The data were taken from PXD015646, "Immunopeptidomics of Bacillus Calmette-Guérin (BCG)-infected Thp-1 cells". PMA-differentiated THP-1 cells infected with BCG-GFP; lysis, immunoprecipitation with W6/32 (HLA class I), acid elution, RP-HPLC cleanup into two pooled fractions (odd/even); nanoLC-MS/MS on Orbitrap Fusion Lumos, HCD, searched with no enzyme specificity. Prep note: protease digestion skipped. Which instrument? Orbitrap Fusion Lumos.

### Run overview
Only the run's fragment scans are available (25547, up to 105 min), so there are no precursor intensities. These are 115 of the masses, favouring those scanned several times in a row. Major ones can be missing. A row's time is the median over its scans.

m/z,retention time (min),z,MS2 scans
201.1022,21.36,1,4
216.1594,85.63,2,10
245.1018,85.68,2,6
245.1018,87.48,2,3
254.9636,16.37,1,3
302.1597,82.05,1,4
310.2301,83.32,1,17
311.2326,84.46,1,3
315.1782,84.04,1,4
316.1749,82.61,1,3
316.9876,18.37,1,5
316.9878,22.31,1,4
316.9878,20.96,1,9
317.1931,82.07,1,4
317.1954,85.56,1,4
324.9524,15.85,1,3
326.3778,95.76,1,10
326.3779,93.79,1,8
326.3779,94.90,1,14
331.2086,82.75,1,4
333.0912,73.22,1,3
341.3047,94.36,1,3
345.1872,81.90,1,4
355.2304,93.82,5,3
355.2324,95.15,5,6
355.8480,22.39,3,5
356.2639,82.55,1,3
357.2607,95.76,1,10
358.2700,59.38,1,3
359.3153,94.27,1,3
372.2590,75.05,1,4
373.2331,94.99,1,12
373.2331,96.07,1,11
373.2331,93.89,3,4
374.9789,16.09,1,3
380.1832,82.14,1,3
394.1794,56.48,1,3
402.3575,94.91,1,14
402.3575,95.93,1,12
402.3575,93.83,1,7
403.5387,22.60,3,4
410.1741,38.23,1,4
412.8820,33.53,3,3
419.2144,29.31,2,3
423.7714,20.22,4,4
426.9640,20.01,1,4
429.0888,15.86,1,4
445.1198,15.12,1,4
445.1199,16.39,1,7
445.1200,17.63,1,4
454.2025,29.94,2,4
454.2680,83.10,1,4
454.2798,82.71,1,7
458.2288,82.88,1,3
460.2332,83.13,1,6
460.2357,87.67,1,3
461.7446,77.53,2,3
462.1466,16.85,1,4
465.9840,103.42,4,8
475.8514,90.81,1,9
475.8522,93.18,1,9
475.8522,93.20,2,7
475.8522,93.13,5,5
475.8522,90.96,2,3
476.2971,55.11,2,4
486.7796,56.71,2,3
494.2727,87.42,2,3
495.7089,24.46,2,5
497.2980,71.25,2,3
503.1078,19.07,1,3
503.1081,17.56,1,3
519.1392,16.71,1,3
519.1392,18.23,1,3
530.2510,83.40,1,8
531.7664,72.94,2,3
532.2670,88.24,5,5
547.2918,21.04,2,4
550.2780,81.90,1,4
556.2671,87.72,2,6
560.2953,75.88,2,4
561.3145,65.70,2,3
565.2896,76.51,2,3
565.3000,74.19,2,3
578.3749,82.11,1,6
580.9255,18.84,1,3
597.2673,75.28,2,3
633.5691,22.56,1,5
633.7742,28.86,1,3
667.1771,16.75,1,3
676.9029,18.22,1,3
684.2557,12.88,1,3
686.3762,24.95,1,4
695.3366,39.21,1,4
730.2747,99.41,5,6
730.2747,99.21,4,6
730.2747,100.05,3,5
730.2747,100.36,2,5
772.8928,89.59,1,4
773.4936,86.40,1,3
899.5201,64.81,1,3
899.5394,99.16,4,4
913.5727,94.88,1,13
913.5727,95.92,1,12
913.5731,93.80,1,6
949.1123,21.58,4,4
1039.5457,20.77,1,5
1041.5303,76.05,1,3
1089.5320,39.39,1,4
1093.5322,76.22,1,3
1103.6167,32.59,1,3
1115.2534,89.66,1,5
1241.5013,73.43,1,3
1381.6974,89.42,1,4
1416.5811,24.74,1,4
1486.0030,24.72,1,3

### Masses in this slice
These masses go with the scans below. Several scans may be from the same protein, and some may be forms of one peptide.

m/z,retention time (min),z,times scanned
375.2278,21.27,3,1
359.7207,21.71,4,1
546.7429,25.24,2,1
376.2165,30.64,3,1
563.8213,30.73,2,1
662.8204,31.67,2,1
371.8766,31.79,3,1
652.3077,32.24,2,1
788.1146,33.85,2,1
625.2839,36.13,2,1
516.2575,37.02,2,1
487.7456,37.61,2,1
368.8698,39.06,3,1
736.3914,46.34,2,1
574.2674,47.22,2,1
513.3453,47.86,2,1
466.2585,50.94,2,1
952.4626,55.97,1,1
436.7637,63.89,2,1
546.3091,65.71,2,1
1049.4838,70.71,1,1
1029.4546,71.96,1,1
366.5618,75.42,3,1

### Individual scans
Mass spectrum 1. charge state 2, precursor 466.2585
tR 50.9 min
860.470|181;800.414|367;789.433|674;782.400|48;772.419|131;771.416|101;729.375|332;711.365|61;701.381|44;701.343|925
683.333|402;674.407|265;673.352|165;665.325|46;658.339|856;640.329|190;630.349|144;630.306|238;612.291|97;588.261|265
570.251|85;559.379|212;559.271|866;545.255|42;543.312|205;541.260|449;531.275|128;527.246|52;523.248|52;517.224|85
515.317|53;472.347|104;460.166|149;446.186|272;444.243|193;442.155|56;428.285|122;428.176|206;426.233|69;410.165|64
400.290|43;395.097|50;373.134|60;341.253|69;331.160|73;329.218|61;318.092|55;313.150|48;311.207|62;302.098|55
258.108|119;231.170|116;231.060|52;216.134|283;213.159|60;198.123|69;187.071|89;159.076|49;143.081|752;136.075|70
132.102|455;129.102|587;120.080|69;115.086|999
Hits: {"AADDSKLVL": "secure, 99%"}
From: Testis-specific chromodomain protein Y 1 (CDY1, Q9Y6F8, Homo sapiens) (or a close relative)
Matched peaks: 115.09 -> a2, 701.34 -> b7, 143.08 -> b2, 789.43 -> y7, 132.10 -> y1, 683.33 -> b7-H2O, 800.41 -> b8, 216.13 -> int SK, 446.19 -> int DDSK, 588.26 -> b6, 674.41 -> y6, 559.38 -> y5, 444.24 -> int DSKL, 860.47 -> y8, 673.35 -> a7, 460.17 -> b5, 772.42 -> a8, 428.29 -> int SKLV, 258.11 -> b3, 231.17 -> y2, 472.35 -> y4, 771.42 -> y7-H2O, 187.07 -> int AD, 570.25 -> b6-H2O, 331.16 -> int DSK, 341.25 -> int KLV, 198.12 -> int SK-H2O, 311.21 -> int SKL-H2O, 329.22 -> int SKL, 213.16 -> y2-H2O, 373.13 -> b4, 442.16 -> b5-H2O, 318.09 -> int DDS, 302.10 -> int ADD, 231.06 -> int DD, 159.08 -> int AD-CO, 313.15 -> int DSK-H2O, 782.40 -> b8-H2O

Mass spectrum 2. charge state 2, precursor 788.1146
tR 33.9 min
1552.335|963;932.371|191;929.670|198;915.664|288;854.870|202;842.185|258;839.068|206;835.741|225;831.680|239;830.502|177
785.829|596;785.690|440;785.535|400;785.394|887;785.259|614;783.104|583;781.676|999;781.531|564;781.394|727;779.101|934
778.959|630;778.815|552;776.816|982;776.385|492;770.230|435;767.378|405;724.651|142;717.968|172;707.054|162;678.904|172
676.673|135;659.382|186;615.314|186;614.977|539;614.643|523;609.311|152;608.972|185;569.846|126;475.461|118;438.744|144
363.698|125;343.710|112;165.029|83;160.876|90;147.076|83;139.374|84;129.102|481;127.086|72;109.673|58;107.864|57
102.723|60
Hits: no reliable match

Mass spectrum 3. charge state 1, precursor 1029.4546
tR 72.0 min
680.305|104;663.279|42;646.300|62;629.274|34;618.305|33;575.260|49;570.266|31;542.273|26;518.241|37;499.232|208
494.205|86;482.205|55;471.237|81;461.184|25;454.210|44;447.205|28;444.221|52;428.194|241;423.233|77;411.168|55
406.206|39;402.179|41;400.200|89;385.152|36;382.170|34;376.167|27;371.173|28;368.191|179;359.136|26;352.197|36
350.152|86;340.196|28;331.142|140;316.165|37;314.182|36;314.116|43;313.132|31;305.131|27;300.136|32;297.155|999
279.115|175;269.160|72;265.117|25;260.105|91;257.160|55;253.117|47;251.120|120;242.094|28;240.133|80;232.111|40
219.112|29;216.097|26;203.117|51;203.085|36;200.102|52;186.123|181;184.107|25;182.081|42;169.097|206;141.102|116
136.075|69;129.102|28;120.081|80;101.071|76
Hits: {"FMAPAQMAY": "secure, 99%"}
From: Stromal membrane-associated protein 2 (SMAP2, Q8WU79, Homo sapiens)
Matched peaks: 279.12 -> b2, 251.12 -> a2, 680.31 -> y6, 494.21 -> y4-H2O, 350.15 -> b3, 120.08 -> imm. F, 101.07 -> imm. Q, 136.08 -> imm. Y, 646.30 -> b6, 253.12 -> y2, 663.28 -> y6-NH3, 182.08 -> y1, 518.24 -> b5, 629.27 -> b6-NH3, 618.31 -> a6, 447.21 -> b4

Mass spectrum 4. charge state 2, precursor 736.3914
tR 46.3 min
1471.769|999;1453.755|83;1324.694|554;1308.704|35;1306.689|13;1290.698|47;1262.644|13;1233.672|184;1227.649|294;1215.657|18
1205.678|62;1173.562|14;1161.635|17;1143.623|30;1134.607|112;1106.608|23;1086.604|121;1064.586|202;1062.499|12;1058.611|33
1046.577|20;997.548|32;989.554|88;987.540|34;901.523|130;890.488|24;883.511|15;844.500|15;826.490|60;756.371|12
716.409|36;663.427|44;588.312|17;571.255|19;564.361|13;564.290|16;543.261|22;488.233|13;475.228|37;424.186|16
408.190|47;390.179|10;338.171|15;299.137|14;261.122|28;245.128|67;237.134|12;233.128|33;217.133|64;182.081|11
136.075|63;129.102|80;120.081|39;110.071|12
Hits: {"FPYYGKKLHVGY": "secure, 99%"}
From: Sodium/potassium-transporting ATPase subunit beta-3 (ATP1B3, P54709, Homo sapiens)
Matched peaks: 1471.77 -> parent, 1324.69 -> y11, 1227.65 -> y10, 1064.59 -> y9, 1233.67 -> b10, 901.52 -> y8, 1134.61 -> b9, 245.13 -> b2, 217.13 -> a2, 136.08 -> imm. Y, 1205.68 -> a10, 1290.70 -> b11, 408.19 -> b3, 120.08 -> imm. F, 475.23 -> y4, 716.41 -> y6, 233.13 -> int PY-CO, 997.55 -> b8, 261.12 -> int PY, 1106.61 -> a9, 543.26 -> a4, 571.26 -> b4, 1215.66 -> b10-H2O, 588.31 -> y5, 424.19 -> int PYY, 338.17 -> y3, 844.50 -> y7, 237.13 -> int HV, 110.07 -> imm. H, 756.37 -> b6, 182.08 -> y1, 390.18 -> b3-H2O

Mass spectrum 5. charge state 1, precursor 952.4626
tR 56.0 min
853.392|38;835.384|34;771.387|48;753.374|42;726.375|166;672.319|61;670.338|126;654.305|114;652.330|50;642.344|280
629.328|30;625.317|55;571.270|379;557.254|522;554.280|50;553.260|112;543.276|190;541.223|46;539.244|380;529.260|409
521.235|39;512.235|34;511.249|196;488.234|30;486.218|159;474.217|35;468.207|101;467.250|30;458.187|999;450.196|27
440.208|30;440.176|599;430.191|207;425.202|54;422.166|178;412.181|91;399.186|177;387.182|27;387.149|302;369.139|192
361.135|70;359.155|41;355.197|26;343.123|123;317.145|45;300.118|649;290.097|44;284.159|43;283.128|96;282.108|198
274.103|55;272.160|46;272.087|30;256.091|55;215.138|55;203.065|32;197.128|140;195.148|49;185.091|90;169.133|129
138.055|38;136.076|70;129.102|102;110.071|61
Hits: {"VPSDSAITY": "secure, 99%"}
From: Nuclear receptor corepressor 2 (NCOR2, Q9Y618, Homo sapiens)
Matched peaks: 458.19 -> int PSDSA, 300.12 -> int PSD, 557.25 -> b6, 529.26 -> a6, 539.24 -> b6-H2O, 571.27 -> int PSDSAI, 387.15 -> int PSDS, 642.34 -> a7, 282.11 -> int PSD-H2O, 399.19 -> b4, 486.22 -> b5, 197.13 -> b2, 169.13 -> a2, 670.34 -> b7, 468.21 -> b5-H2O, 283.13 -> y2, 136.08 -> imm. Y, 361.14 -> int SDSA, 256.09 -> int DSA-H2O, 274.10 -> int DSA, 652.33 -> b7-H2O, 554.28 -> y5, 771.39 -> b8, 272.16 -> int SAI, 290.10 -> int SDS, 284.16 -> b3, 753.37 -> b8-H2O, 853.39 -> y8, 835.38 -> y8-H2O, 467.25 -> y4, 272.09 -> int SDS-H2O

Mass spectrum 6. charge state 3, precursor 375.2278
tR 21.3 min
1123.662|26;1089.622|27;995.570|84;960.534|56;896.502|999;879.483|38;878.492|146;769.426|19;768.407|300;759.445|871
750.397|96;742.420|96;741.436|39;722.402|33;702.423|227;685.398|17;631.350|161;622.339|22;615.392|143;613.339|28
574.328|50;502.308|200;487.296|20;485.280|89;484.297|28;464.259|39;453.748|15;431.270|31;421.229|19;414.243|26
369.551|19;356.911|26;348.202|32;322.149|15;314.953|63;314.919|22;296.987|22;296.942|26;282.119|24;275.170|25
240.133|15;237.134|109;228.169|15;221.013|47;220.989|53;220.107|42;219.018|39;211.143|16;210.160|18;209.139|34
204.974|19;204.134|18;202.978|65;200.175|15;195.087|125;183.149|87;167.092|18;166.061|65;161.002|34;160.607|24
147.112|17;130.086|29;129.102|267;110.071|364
Hits: {"KVHGSLARAGK": "secure, 99%"}
From: Ubiquitin-like FUBI-ribosomal protein eS30 fusion protein (FAU, P62861, Homo sapiens)
Matched peaks: 896.50 -> y9, 759.45 -> y8, 110.07 -> imm. H, 129.10 -> y1-H2O, 702.42 -> y7, 502.31 -> y5, 878.49 -> y9-H2O, 615.39 -> y6, 195.09 -> int HG, 237.13 -> int VH, 742.42 -> y8-NH3, 485.28 -> y5-NH3, 995.57 -> y10, 960.53 -> b10-NH3, 741.44 -> y8-H2O, 879.48 -> y9-NH3, 209.14 -> int VH-CO, 348.20 -> b3-NH3, 431.27 -> y4, 130.09 -> y1-NH3, 1123.66 -> parent, 414.24 -> y4-NH3, 275.17 -> y3, 282.12 -> int HGS, 369.55 -> parent-NH3+++, 210.16 -> b2-H2O, 167.09 -> int HG-CO, 204.13 -> y2, 685.40 -> y7-NH3, 147.11 -> y1, 211.14 -> b2-NH3, 228.17 -> b2, 200.18 -> a2

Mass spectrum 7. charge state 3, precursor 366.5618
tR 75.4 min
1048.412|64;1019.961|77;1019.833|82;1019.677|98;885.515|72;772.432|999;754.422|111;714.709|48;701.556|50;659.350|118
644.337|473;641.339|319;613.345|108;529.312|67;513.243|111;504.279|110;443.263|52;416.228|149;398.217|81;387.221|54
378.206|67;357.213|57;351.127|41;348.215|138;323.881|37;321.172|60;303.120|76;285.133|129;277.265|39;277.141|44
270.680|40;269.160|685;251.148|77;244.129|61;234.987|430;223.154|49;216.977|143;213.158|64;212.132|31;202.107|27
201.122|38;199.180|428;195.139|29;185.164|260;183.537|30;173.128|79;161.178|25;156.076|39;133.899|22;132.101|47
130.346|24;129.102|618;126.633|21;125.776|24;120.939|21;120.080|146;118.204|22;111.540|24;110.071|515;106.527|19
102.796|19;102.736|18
Hits: {"VLIKDLFHI": "secure, 99%"}
From: Apoptosis inhibitor 5 (API5, Q9BZZ5, Homo sapiens)
Matched peaks: 772.43 -> y6, 269.16 -> y2, 110.07 -> imm. H, 644.34 -> y5, 185.16 -> a2, 416.23 -> y3, 120.08 -> imm. F, 285.13 -> int FH, 513.24 -> int DLFH, 754.42 -> y6-H2O, 504.28 -> int KDLF, 398.22 -> y3-H2O, 251.15 -> y2-H2O, 885.52 -> y7, 529.31 -> y4, 378.21 -> y6-NH3++, 213.16 -> b2, 244.13 -> int KD, 357.21 -> int IKD, 443.26 -> y7++, 132.10 -> y1

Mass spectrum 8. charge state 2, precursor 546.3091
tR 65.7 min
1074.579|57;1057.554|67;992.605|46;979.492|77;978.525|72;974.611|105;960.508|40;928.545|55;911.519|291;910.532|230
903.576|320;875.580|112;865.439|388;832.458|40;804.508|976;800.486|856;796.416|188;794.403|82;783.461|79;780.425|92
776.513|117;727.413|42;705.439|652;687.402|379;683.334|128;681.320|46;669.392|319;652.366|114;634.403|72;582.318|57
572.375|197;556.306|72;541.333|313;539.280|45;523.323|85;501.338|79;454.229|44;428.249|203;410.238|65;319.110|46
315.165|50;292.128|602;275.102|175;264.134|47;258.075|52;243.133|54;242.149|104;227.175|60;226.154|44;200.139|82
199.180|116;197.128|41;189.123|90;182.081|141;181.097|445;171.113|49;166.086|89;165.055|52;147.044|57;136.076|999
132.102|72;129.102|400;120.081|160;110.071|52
Hits: {"YQLDAKLQL": "secure, 99%"}
From: Plexin-B2 (PLXNB2, O15031, Homo sapiens)
Matched peaks: 136.08 -> imm. Y, 800.49 -> y7, 292.13 -> b2, 687.40 -> y6, 669.39 -> y6-H2O, 911.52 -> y8-NH3, 910.53 -> y8-H2O, 428.25 -> int LDAK, 572.38 -> y5, 275.10 -> b2-NH3, 242.15 -> y2-H2O, 200.14 -> int AK, 501.34 -> y4, 783.46 -> y7-NH3, 132.10 -> y1, 928.55 -> y8, 243.13 -> y2-NH3, 315.17 -> int DAK, 264.13 -> a2, 832.46 -> b7, 960.51 -> b8

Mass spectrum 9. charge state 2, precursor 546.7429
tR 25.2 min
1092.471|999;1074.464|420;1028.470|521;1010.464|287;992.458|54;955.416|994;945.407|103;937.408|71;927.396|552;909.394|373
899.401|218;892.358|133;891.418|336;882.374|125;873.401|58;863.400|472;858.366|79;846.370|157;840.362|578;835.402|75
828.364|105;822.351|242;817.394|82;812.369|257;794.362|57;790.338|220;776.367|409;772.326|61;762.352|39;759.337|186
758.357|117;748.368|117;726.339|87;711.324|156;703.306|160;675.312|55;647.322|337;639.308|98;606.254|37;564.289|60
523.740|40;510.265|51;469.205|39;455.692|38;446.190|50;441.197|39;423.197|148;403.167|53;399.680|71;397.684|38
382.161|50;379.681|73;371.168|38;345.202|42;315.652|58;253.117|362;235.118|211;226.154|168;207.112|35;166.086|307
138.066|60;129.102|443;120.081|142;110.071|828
Hits: {"HPKSNM(ox)ESF": "secure, 99%"}
From: TATA box-binding protein-associated factor RNA polymerase I subunit A (TAF1A, Q15573, Homo sapiens)
Matched peaks: 1092.47 -> parent, 955.42 -> y8, 110.07 -> imm. H, 840.36 -> b7, 927.40 -> b8, 863.40 -> b8-CH4SO, 776.37 -> b7-CH4SO, 909.39 -> b8-H2O, 253.12 -> y2, 647.32 -> b6-CH4SO, 891.42 -> y8-CH4SO, 166.09 -> y1, 812.37 -> a7, 822.35 -> b7-H2O, 899.40 -> a8, 235.12 -> b2, 703.31 -> int PKSNM(ox)E, 711.32 -> b6, 120.08 -> imm. F, 858.37 -> y7, 937.41 -> y8-H2O, 564.29 -> b5, 794.36 -> y7-CH4SO, 382.16 -> y3, 345.20 -> b3-H2O, 469.21 -> y8-H2O++, 455.69 -> b8-NH3++

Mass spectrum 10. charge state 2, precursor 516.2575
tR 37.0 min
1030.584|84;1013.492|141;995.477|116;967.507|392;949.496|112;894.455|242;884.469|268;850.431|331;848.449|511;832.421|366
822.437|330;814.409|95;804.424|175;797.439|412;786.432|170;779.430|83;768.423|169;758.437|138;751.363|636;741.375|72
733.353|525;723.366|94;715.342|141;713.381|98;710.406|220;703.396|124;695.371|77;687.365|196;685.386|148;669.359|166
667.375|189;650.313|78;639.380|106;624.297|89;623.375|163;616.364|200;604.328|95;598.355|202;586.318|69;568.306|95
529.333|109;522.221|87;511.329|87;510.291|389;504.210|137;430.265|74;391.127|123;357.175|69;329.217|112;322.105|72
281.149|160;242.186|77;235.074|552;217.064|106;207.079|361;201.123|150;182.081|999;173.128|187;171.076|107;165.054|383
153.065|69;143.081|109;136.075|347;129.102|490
Hits: {"M(ox)SSSIKTVY": "secure, 99%"}
From: Core histone macro-H2A.1 (MACROH2A1, O75367, Homo sapiens)
Matched peaks: 182.08 -> y1, 751.36 -> b7, 235.07 -> b2, 733.35 -> b7-H2O, 797.44 -> y7, 510.29 -> y4, 832.42 -> b8-H2O, 207.08 -> a2, 136.08 -> imm. Y, 850.43 -> b8, 822.44 -> a8, 884.47 -> y8, 710.41 -> y6, 687.37 -> b7-CH4SO, 173.13 -> int SI-CO, 786.43 -> b8-CH4SO, 623.38 -> y5, 281.15 -> y2, 201.12 -> int SI, 504.21 -> b5-H2O, 391.13 -> b4-H2O, 329.22 -> int SIK, 171.08 -> b2-CH4SO, 217.06 -> b2-H2O, 723.37 -> a7, 522.22 -> b5, 779.43 -> y7-H2O, 650.31 -> b6, 242.19 -> int IK, 430.27 -> int SIKT, 322.11 -> b3, 586.32 -> b6-CH4SO

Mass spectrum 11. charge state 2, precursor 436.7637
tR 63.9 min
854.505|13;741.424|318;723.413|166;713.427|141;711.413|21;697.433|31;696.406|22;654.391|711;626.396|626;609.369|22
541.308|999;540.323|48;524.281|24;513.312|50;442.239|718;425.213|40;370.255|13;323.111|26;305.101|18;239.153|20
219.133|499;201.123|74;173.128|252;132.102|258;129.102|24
Hits: {"RLGDVISI": "probable, 90%"}
From: Transitional endoplasmic reticulum ATPase (VCP, P55072, Homo sapiens)
Matched peaks: 541.31 -> b5, 442.24 -> b4, 654.39 -> b6, 626.40 -> a6, 219.13 -> y2, 741.42 -> b7, 132.10 -> y1, 723.41 -> b7-H2O, 713.43 -> a7, 201.12 -> y2-H2O, 513.31 -> a5, 425.21 -> b4-NH3, 524.28 -> b5-NH3

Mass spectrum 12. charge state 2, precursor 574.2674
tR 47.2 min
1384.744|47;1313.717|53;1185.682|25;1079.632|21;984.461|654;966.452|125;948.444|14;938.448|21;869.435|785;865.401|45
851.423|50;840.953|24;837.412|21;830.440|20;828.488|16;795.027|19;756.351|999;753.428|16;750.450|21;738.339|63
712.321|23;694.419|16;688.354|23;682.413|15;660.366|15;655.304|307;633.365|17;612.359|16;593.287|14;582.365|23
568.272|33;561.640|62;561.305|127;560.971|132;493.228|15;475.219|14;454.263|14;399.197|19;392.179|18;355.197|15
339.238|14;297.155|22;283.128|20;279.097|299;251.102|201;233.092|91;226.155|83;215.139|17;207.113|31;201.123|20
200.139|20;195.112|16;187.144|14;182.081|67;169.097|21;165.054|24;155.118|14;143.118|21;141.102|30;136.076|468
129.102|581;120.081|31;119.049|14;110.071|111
Hits: {"YDITSRETY": "secure, 99%"}
From: Ras-related protein Rab-4A (RAB4A, P20338, Homo sapiens) (or a close relative)
Matched peaks: 756.35 -> y6, 869.44 -> y7, 984.46 -> y8, 136.08 -> imm. Y, 655.30 -> y5, 279.10 -> b2, 251.10 -> a2, 966.45 -> b8, 182.08 -> y1, 738.34 -> y6-H2O, 851.42 -> y7-H2O, 865.40 -> b7, 568.27 -> y4, 837.41 -> a7, 283.13 -> y2, 392.18 -> b3, 215.14 -> int IT, 493.23 -> b4, 948.44 -> b8-H2O, 475.22 -> b4-H2O, 187.14 -> int IT-CO

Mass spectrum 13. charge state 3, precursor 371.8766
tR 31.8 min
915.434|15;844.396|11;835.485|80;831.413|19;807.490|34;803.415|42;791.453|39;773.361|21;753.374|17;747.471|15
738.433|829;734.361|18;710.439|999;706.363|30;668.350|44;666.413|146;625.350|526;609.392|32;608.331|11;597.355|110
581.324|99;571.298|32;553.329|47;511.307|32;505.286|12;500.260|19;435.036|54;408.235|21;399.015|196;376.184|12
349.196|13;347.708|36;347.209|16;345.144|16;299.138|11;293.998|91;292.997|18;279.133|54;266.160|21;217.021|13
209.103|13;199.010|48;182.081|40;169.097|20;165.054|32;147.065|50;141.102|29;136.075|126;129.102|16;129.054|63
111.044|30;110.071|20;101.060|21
Hits: {"TPRRNIPPY": "secure, 99%"}
From: X-ray repair cross-complementing protein 6 (XRCC6, P12956, Homo sapiens)
Matched peaks: 710.44 -> a6, 738.43 -> b6, 625.35 -> b5, 136.08 -> imm. Y, 597.36 -> a5, 835.49 -> b7, 279.13 -> y2, 182.08 -> y1, 807.49 -> a7, 511.31 -> b4, 376.18 -> y3

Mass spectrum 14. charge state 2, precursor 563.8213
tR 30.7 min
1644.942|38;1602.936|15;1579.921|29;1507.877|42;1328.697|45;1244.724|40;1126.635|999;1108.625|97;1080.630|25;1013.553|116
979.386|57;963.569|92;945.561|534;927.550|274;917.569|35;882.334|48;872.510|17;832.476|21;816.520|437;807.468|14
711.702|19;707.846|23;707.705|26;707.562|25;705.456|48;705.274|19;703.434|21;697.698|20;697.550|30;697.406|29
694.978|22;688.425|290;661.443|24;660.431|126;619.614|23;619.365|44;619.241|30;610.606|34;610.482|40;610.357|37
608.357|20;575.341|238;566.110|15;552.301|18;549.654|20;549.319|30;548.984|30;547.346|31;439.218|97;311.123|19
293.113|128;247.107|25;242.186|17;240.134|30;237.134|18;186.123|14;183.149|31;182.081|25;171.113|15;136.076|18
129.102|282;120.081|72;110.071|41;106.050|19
Hits: {"LPRAHIKEY": "secure, 99%"}
From: C-C motif chemokine 5 (CCL5, P13501, Homo sapiens)
Matched peaks: 1126.64 -> parent, 945.56 -> b8, 816.52 -> b7, 688.43 -> b6, 927.55 -> b8-H2O, 575.34 -> b5, 293.11 -> y2-H2O, 660.43 -> a6, 1013.55 -> y8, 439.22 -> y3, 110.07 -> imm. H, 917.57 -> a8, 183.15 -> a2, 547.35 -> a5, 182.08 -> y1, 703.43 -> int PRAHIK, 311.12 -> y2, 136.08 -> imm. Y, 552.30 -> y4, 242.19 -> int IK

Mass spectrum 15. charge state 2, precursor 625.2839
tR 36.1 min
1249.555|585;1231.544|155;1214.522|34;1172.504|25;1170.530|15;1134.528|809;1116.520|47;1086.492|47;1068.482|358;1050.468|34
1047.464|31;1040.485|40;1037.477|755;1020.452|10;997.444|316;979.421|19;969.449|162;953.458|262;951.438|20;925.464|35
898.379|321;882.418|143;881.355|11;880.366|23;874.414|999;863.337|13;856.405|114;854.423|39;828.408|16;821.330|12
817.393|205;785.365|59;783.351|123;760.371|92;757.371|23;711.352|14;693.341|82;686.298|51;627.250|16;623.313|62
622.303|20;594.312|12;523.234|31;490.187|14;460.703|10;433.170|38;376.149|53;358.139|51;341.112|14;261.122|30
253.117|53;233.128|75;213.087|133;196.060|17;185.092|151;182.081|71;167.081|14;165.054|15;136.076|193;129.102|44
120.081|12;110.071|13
Hits: {"DPYGGHRDVAY": "secure, 99%"}
From: Mediator of RNA polymerase II transcription subunit 13-like (MED13L, Q71F56, Homo sapiens)
Matched peaks: 874.41 -> y8, 1134.53 -> y10, 1037.48 -> y9, 1249.56 -> parent, 1068.48 -> b10, 898.38 -> b8, 997.44 -> b9, 817.39 -> y7, 136.08 -> imm. Y, 969.45 -> a9, 185.09 -> a2, 213.09 -> b2, 783.35 -> b7, 856.41 -> y8-H2O, 760.37 -> y6, 233.13 -> int PY-CO, 182.08 -> y1, 623.31 -> y5, 253.12 -> y2, 376.15 -> b3, 358.14 -> b3-H2O, 1116.52 -> y10-H2O, 1040.49 -> a10, 433.17 -> b4, 1050.47 -> b10-H2O, 261.12 -> int PY, 880.37 -> b8-H2O, 627.25 -> b6, 490.19 -> b5, 110.07 -> imm. H, 881.36 -> b8-NH3, 1020.45 -> y9-NH3

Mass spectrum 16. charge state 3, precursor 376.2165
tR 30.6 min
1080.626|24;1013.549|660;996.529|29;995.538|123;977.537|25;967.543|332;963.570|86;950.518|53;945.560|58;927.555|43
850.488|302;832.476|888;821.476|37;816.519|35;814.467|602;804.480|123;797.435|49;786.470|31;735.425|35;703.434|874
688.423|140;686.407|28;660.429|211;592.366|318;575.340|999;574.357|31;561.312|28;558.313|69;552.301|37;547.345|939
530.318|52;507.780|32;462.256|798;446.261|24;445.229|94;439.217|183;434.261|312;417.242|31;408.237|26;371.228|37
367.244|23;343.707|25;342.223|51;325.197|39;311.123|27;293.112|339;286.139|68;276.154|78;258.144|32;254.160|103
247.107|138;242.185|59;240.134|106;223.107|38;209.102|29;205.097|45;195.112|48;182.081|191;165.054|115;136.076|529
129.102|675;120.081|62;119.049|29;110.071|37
The same neutral mass as scan 14, at another charge and at about the same time. Recurring here: that scan's b6, b7, b8, y1, y2, y3, y4 and y8.
Hits: {"LPRAHIKEY": "secure, 99%"}
From: C-C motif chemokine 5 (CCL5, P13501, Homo sapiens)
Matched peaks: 575.34 -> b5, 547.35 -> a5, 703.43 -> int PRAHIK, 462.26 -> int PRAH, 1013.55 -> y8, 136.08 -> imm. Y, 293.11 -> y2-H2O, 660.43 -> a6, 182.08 -> y1, 439.22 -> y3, 688.42 -> b6, 995.54 -> y8-H2O, 558.31 -> b5-NH3, 945.56 -> b8, 927.56 -> b8-H2O, 325.20 -> int PRA, 371.23 -> int IKE, 110.07 -> imm. H, 552.30 -> y4, 816.52 -> b7, 996.53 -> y8-NH3, 311.12 -> y2, 367.24 -> b3

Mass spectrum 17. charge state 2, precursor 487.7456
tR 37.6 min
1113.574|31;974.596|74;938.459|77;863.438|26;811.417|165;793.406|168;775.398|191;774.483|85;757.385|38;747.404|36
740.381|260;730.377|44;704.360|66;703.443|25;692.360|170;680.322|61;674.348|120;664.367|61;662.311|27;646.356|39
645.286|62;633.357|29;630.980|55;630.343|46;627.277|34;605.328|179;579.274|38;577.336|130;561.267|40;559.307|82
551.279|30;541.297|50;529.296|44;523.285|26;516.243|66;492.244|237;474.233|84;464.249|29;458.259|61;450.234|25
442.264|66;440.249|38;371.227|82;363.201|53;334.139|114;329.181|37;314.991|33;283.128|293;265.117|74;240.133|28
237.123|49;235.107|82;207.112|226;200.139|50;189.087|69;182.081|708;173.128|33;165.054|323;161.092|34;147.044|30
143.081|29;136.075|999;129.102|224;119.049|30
Hits: {"YAKEISTY": "secure, 99%"}
From: Plexin-B2 (PLXNB2, O15031, Homo sapiens)
Matched peaks: 136.08 -> imm. Y, 182.08 -> y1, 283.13 -> y2, 740.38 -> y6, 492.24 -> b4, 207.11 -> a2, 775.40 -> b7-H2O, 605.33 -> b5, 692.36 -> b6, 793.41 -> b7, 811.42 -> y7, 577.34 -> a5, 674.35 -> b6-H2O, 474.23 -> b4-H2O, 235.11 -> b2, 371.23 -> int KEI, 265.12 -> y2-H2O, 189.09 -> int ST, 442.26 -> int AKEI, 458.26 -> int KEIS, 664.37 -> a6, 363.20 -> b3, 200.14 -> int AK, 329.18 -> int AKE, 161.09 -> int ST-CO, 464.25 -> a4

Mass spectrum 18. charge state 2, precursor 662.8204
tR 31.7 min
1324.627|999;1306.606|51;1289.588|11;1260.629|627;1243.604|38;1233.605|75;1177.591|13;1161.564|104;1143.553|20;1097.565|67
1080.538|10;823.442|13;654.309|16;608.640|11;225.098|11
Hits: {"M(ox)PQEERLSRY": "probable, 90%"}
From: Spliceosome RNA helicase DDX39B (DDX39B, Q13838, Homo sapiens)
Matched peaks: 1324.63 -> parent, 1143.55 -> b9, 654.31 -> parent-NH3++, 1177.59 -> y9, 823.44 -> y6, 1080.54 -> y8

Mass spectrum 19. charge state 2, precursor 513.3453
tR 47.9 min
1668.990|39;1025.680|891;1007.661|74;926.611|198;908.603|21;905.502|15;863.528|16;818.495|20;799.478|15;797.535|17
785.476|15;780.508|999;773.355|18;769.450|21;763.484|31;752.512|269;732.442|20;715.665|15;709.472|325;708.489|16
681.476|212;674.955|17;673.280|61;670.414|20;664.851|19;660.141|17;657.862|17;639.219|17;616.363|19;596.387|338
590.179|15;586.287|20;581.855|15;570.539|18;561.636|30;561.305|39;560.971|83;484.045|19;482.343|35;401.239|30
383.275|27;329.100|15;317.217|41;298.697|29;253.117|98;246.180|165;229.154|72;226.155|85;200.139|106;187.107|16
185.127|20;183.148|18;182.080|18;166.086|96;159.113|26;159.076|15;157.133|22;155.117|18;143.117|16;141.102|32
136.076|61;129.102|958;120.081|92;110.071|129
Hits: {"RLIVNIAKV": "secure, 99%"}
From: Kinesin-like protein KIF14 (KIF14, Q15058, Homo sapiens)
Matched peaks: 780.51 -> b7, 1025.68 -> parent, 596.39 -> b5, 709.47 -> b6, 752.51 -> a7, 681.48 -> a6, 246.18 -> y2, 229.15 -> y2-NH3, 317.22 -> y3, 482.34 -> b4, 763.48 -> b7-NH3, 298.70 -> b5++, 383.28 -> b3, 908.60 -> b8

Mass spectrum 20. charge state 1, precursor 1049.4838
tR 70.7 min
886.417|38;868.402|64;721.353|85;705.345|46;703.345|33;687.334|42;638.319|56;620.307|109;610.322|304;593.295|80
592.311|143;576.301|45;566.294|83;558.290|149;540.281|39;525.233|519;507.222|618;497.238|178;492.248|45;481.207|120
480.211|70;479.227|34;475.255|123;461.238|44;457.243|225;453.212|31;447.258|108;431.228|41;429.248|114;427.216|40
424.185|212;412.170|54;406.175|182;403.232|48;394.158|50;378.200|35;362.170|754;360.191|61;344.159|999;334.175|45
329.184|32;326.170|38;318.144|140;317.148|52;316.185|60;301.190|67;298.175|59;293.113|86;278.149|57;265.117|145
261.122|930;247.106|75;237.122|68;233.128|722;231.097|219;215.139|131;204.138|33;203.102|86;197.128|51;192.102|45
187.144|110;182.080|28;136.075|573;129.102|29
Hits: {"YPYTITEY": "secure, 99%"}
From: Cytoplasmic phosphatidylinositol transfer protein 1 (PITPNC1, Q9UKF7, Homo sapiens)
Matched peaks: 344.16 -> int PYT-H2O, 261.12 -> b2, 362.17 -> int PYT, 233.13 -> a2, 507.22 -> b4-H2O, 136.08 -> imm. Y, 525.23 -> b4, 610.32 -> a5, 231.10 -> int TE, 424.19 -> b3, 497.24 -> a4, 265.12 -> int YT, 215.14 -> int TI, 475.26 -> int PYTI, 187.14 -> int TI-CO, 620.31 -> b5-H2O, 293.11 -> y2-H2O, 203.10 -> int TE-CO, 721.35 -> b6-H2O, 247.11 -> int YT-H2O, 237.12 -> int YT-CO, 868.40 -> b7, 360.19 -> int YTI-H2O, 316.19 -> int TIT, 298.18 -> int TIT-H2O, 638.32 -> b5, 412.17 -> y3, 197.13 -> int TI-H2O, 394.16 -> y3-H2O, 705.35 -> int PYTITE, 576.30 -> int PYTIT, 886.42 -> y7, 378.20 -> int YTI, 182.08 -> y1

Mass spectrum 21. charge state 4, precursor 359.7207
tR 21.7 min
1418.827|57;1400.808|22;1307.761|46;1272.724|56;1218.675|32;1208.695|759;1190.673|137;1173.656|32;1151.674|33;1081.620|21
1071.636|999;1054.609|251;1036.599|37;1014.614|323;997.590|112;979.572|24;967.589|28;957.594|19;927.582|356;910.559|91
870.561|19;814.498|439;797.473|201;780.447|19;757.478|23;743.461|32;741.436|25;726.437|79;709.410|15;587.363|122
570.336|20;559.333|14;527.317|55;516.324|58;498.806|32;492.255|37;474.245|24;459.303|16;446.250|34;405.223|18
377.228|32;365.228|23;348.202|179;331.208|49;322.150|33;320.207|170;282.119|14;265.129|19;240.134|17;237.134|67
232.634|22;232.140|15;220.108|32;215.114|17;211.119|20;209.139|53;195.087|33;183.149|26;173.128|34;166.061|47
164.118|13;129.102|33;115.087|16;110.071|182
Compared with scan 6, this peptide measures about 312.19 Da heavier. Moved by the same mass: that scan's y1 to 459.30 (y4 here), y2 to 516.32 (y5 here), y3 to 587.36 (y6 here), y4 to 743.46 (y7 here), y5 to 814.50 (y8 here).
Hits: {"KVHGSLARAGKVRG": "secure, 99%"}
From: Ubiquitin-like FUBI-ribosomal protein eS30 fusion protein (FAU, P62861, Homo sapiens)
Matched peaks: 1071.64 -> y11, 1208.70 -> y12, 814.50 -> y8, 927.58 -> y9, 1014.61 -> y10, 1054.61 -> y11-NH3, 797.47 -> y8-NH3, 110.07 -> imm. H, 348.20 -> b3-NH3, 587.36 -> y6, 997.59 -> y10-NH3, 910.56 -> y9-NH3, 726.44 -> y7-NH3, 237.13 -> int VH, 516.32 -> y5, 527.32 -> y11-H2O++, 209.14 -> int VH-CO, 331.21 -> y3, 1307.76 -> y13, 492.26 -> b5-NH3, 195.09 -> int HG, 743.46 -> y7, 498.81 -> y10-H2O++, 365.23 -> b3, 570.34 -> y6-NH3, 405.22 -> b4-NH3, 215.11 -> y2-NH3, 459.30 -> y4, 232.14 -> y2, 282.12 -> int HGS

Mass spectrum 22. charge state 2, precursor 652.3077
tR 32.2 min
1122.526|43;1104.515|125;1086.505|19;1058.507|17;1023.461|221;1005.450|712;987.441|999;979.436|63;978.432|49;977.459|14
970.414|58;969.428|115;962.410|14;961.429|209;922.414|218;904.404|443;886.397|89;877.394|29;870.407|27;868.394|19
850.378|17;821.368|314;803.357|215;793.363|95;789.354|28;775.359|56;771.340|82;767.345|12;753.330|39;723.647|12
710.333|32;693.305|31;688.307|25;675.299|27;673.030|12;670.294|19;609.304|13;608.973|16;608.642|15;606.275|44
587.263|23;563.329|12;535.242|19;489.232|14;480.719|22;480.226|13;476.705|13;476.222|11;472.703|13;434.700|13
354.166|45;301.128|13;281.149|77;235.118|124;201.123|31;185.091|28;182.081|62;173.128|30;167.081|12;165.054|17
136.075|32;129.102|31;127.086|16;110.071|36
Hits: {"HPHYASQTTVY": "secure, 99%"}
From: Kinesin-like protein KIF14 (KIF14, Q15058, Homo sapiens)
Matched peaks: 1005.45 -> b9-H2O, 904.40 -> b8-H2O, 821.37 -> b7, 1023.46 -> b9, 922.41 -> b8, 803.36 -> b7-H2O, 1104.52 -> b10-H2O, 235.12 -> b2, 281.15 -> y2, 182.08 -> y1, 354.17 -> b3-H2O, 606.28 -> b5, 1122.53 -> b10, 110.07 -> imm. H, 136.08 -> imm. Y, 201.12 -> int TV, 693.31 -> b6, 173.13 -> int TV-CO, 675.30 -> b6-H2O, 535.24 -> b4, 301.13 -> int HY

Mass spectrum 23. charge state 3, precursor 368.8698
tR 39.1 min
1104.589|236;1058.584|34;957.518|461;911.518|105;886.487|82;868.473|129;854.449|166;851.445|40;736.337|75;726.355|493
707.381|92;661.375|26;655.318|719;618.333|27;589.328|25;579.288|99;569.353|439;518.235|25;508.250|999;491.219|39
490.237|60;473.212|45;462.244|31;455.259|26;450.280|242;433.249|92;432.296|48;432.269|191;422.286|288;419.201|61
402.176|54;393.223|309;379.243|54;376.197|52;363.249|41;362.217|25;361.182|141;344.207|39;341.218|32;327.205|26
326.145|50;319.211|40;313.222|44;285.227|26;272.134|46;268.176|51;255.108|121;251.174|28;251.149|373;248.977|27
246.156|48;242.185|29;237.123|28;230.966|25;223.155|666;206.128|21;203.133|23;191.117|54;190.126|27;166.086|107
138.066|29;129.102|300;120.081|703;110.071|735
Hits: {"HIKAFDRAF": "secure, 99%"}
From: Integrator complex subunit 11 (INTS11, Q5TA45, Homo sapiens)
Matched peaks: 508.25 -> y4, 110.07 -> imm. H, 655.32 -> y5, 120.08 -> imm. F, 223.16 -> a2, 726.36 -> y6, 251.15 -> b2, 393.22 -> y3, 422.29 -> a4, 450.28 -> b4, 1104.59 -> parent, 432.27 -> b4-H2O, 854.45 -> y7, 868.47 -> b7, 166.09 -> y1, 433.25 -> b4-NH3, 419.20 -> int FDR, 490.24 -> y4-H2O, 379.24 -> b3, 376.20 -> y3-NH3, 272.13 -> int DR, 313.22 -> int IKA, 851.45 -> b7-NH3, 491.22 -> y4-NH3, 242.19 -> int IK, 237.12 -> y2, 190.13 -> b3++, 362.22 -> b3-NH3

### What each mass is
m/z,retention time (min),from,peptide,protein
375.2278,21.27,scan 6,KVHGSLARAGK,FAU
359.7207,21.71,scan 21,KVHGSLARAGKVRG,FAU
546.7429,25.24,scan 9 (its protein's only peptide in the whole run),HPKSNM(ox)ESF,TAF1A (rests on one peptide)
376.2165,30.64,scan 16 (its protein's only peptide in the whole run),LPRAHIKEY,CCL5 (rests on one peptide)
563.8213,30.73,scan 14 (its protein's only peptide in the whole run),LPRAHIKEY,CCL5 (rests on one peptide)
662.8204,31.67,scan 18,M(ox)PQEERLSRY,DDX39B
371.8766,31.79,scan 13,TPRRNIPPY,XRCC6
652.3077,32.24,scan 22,HPHYASQTTVY,KIF14
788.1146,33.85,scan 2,not assigned,-
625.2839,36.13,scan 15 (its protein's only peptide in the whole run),DPYGGHRDVAY,MED13L (rests on one peptide)
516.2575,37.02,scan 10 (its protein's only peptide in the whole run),M(ox)SSSIKTVY,MACROH2A1 (rests on one peptide)
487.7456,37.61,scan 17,YAKEISTY,PLXNB2
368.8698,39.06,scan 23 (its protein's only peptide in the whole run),HIKAFDRAF,INTS11 (rests on one peptide)
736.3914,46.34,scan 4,FPYYGKKLHVGY,ATP1B3
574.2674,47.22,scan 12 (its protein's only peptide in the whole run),YDITSRETY,RAB4A (or a close relative) (rests on one peptide)
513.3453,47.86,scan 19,RLIVNIAKV,KIF14
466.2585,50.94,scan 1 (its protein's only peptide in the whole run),AADDSKLVL,CDY1 (or a close relative) (rests on one peptide)
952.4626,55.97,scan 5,VPSDSAITY,NCOR2
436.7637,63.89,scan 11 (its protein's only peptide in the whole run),RLGDVISI,VCP (rests on one peptide)
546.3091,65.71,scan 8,YQLDAKLQL,PLXNB2
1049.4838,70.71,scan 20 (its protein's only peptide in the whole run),YPYTITEY,PITPNC1 (rests on one peptide)
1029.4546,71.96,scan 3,FMAPAQMAY,SMAP2
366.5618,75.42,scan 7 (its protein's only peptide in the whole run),VLIKDLFHI,API5 (rests on one peptide)

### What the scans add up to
- Scans 6 and 21: 2 peptides of Ubiquitin-like FUBI-ribosomal protein eS30 fusion protein (FAU, P62861, Homo sapiens). These scans cover residues 75-88 of its 133 residues.
- Scans 8 and 17: 2 peptides of Plexin-B2 (PLXNB2, O15031, Homo sapiens). These scans cover residues 55-63 and 1741-1748 of its 1838 residues.
- Scans 19 and 22: 2 peptides of Kinesin-like protein KIF14 (KIF14, Q15058, Homo sapiens). These scans cover residues 414-424 and 699-707 of its 1648 residues.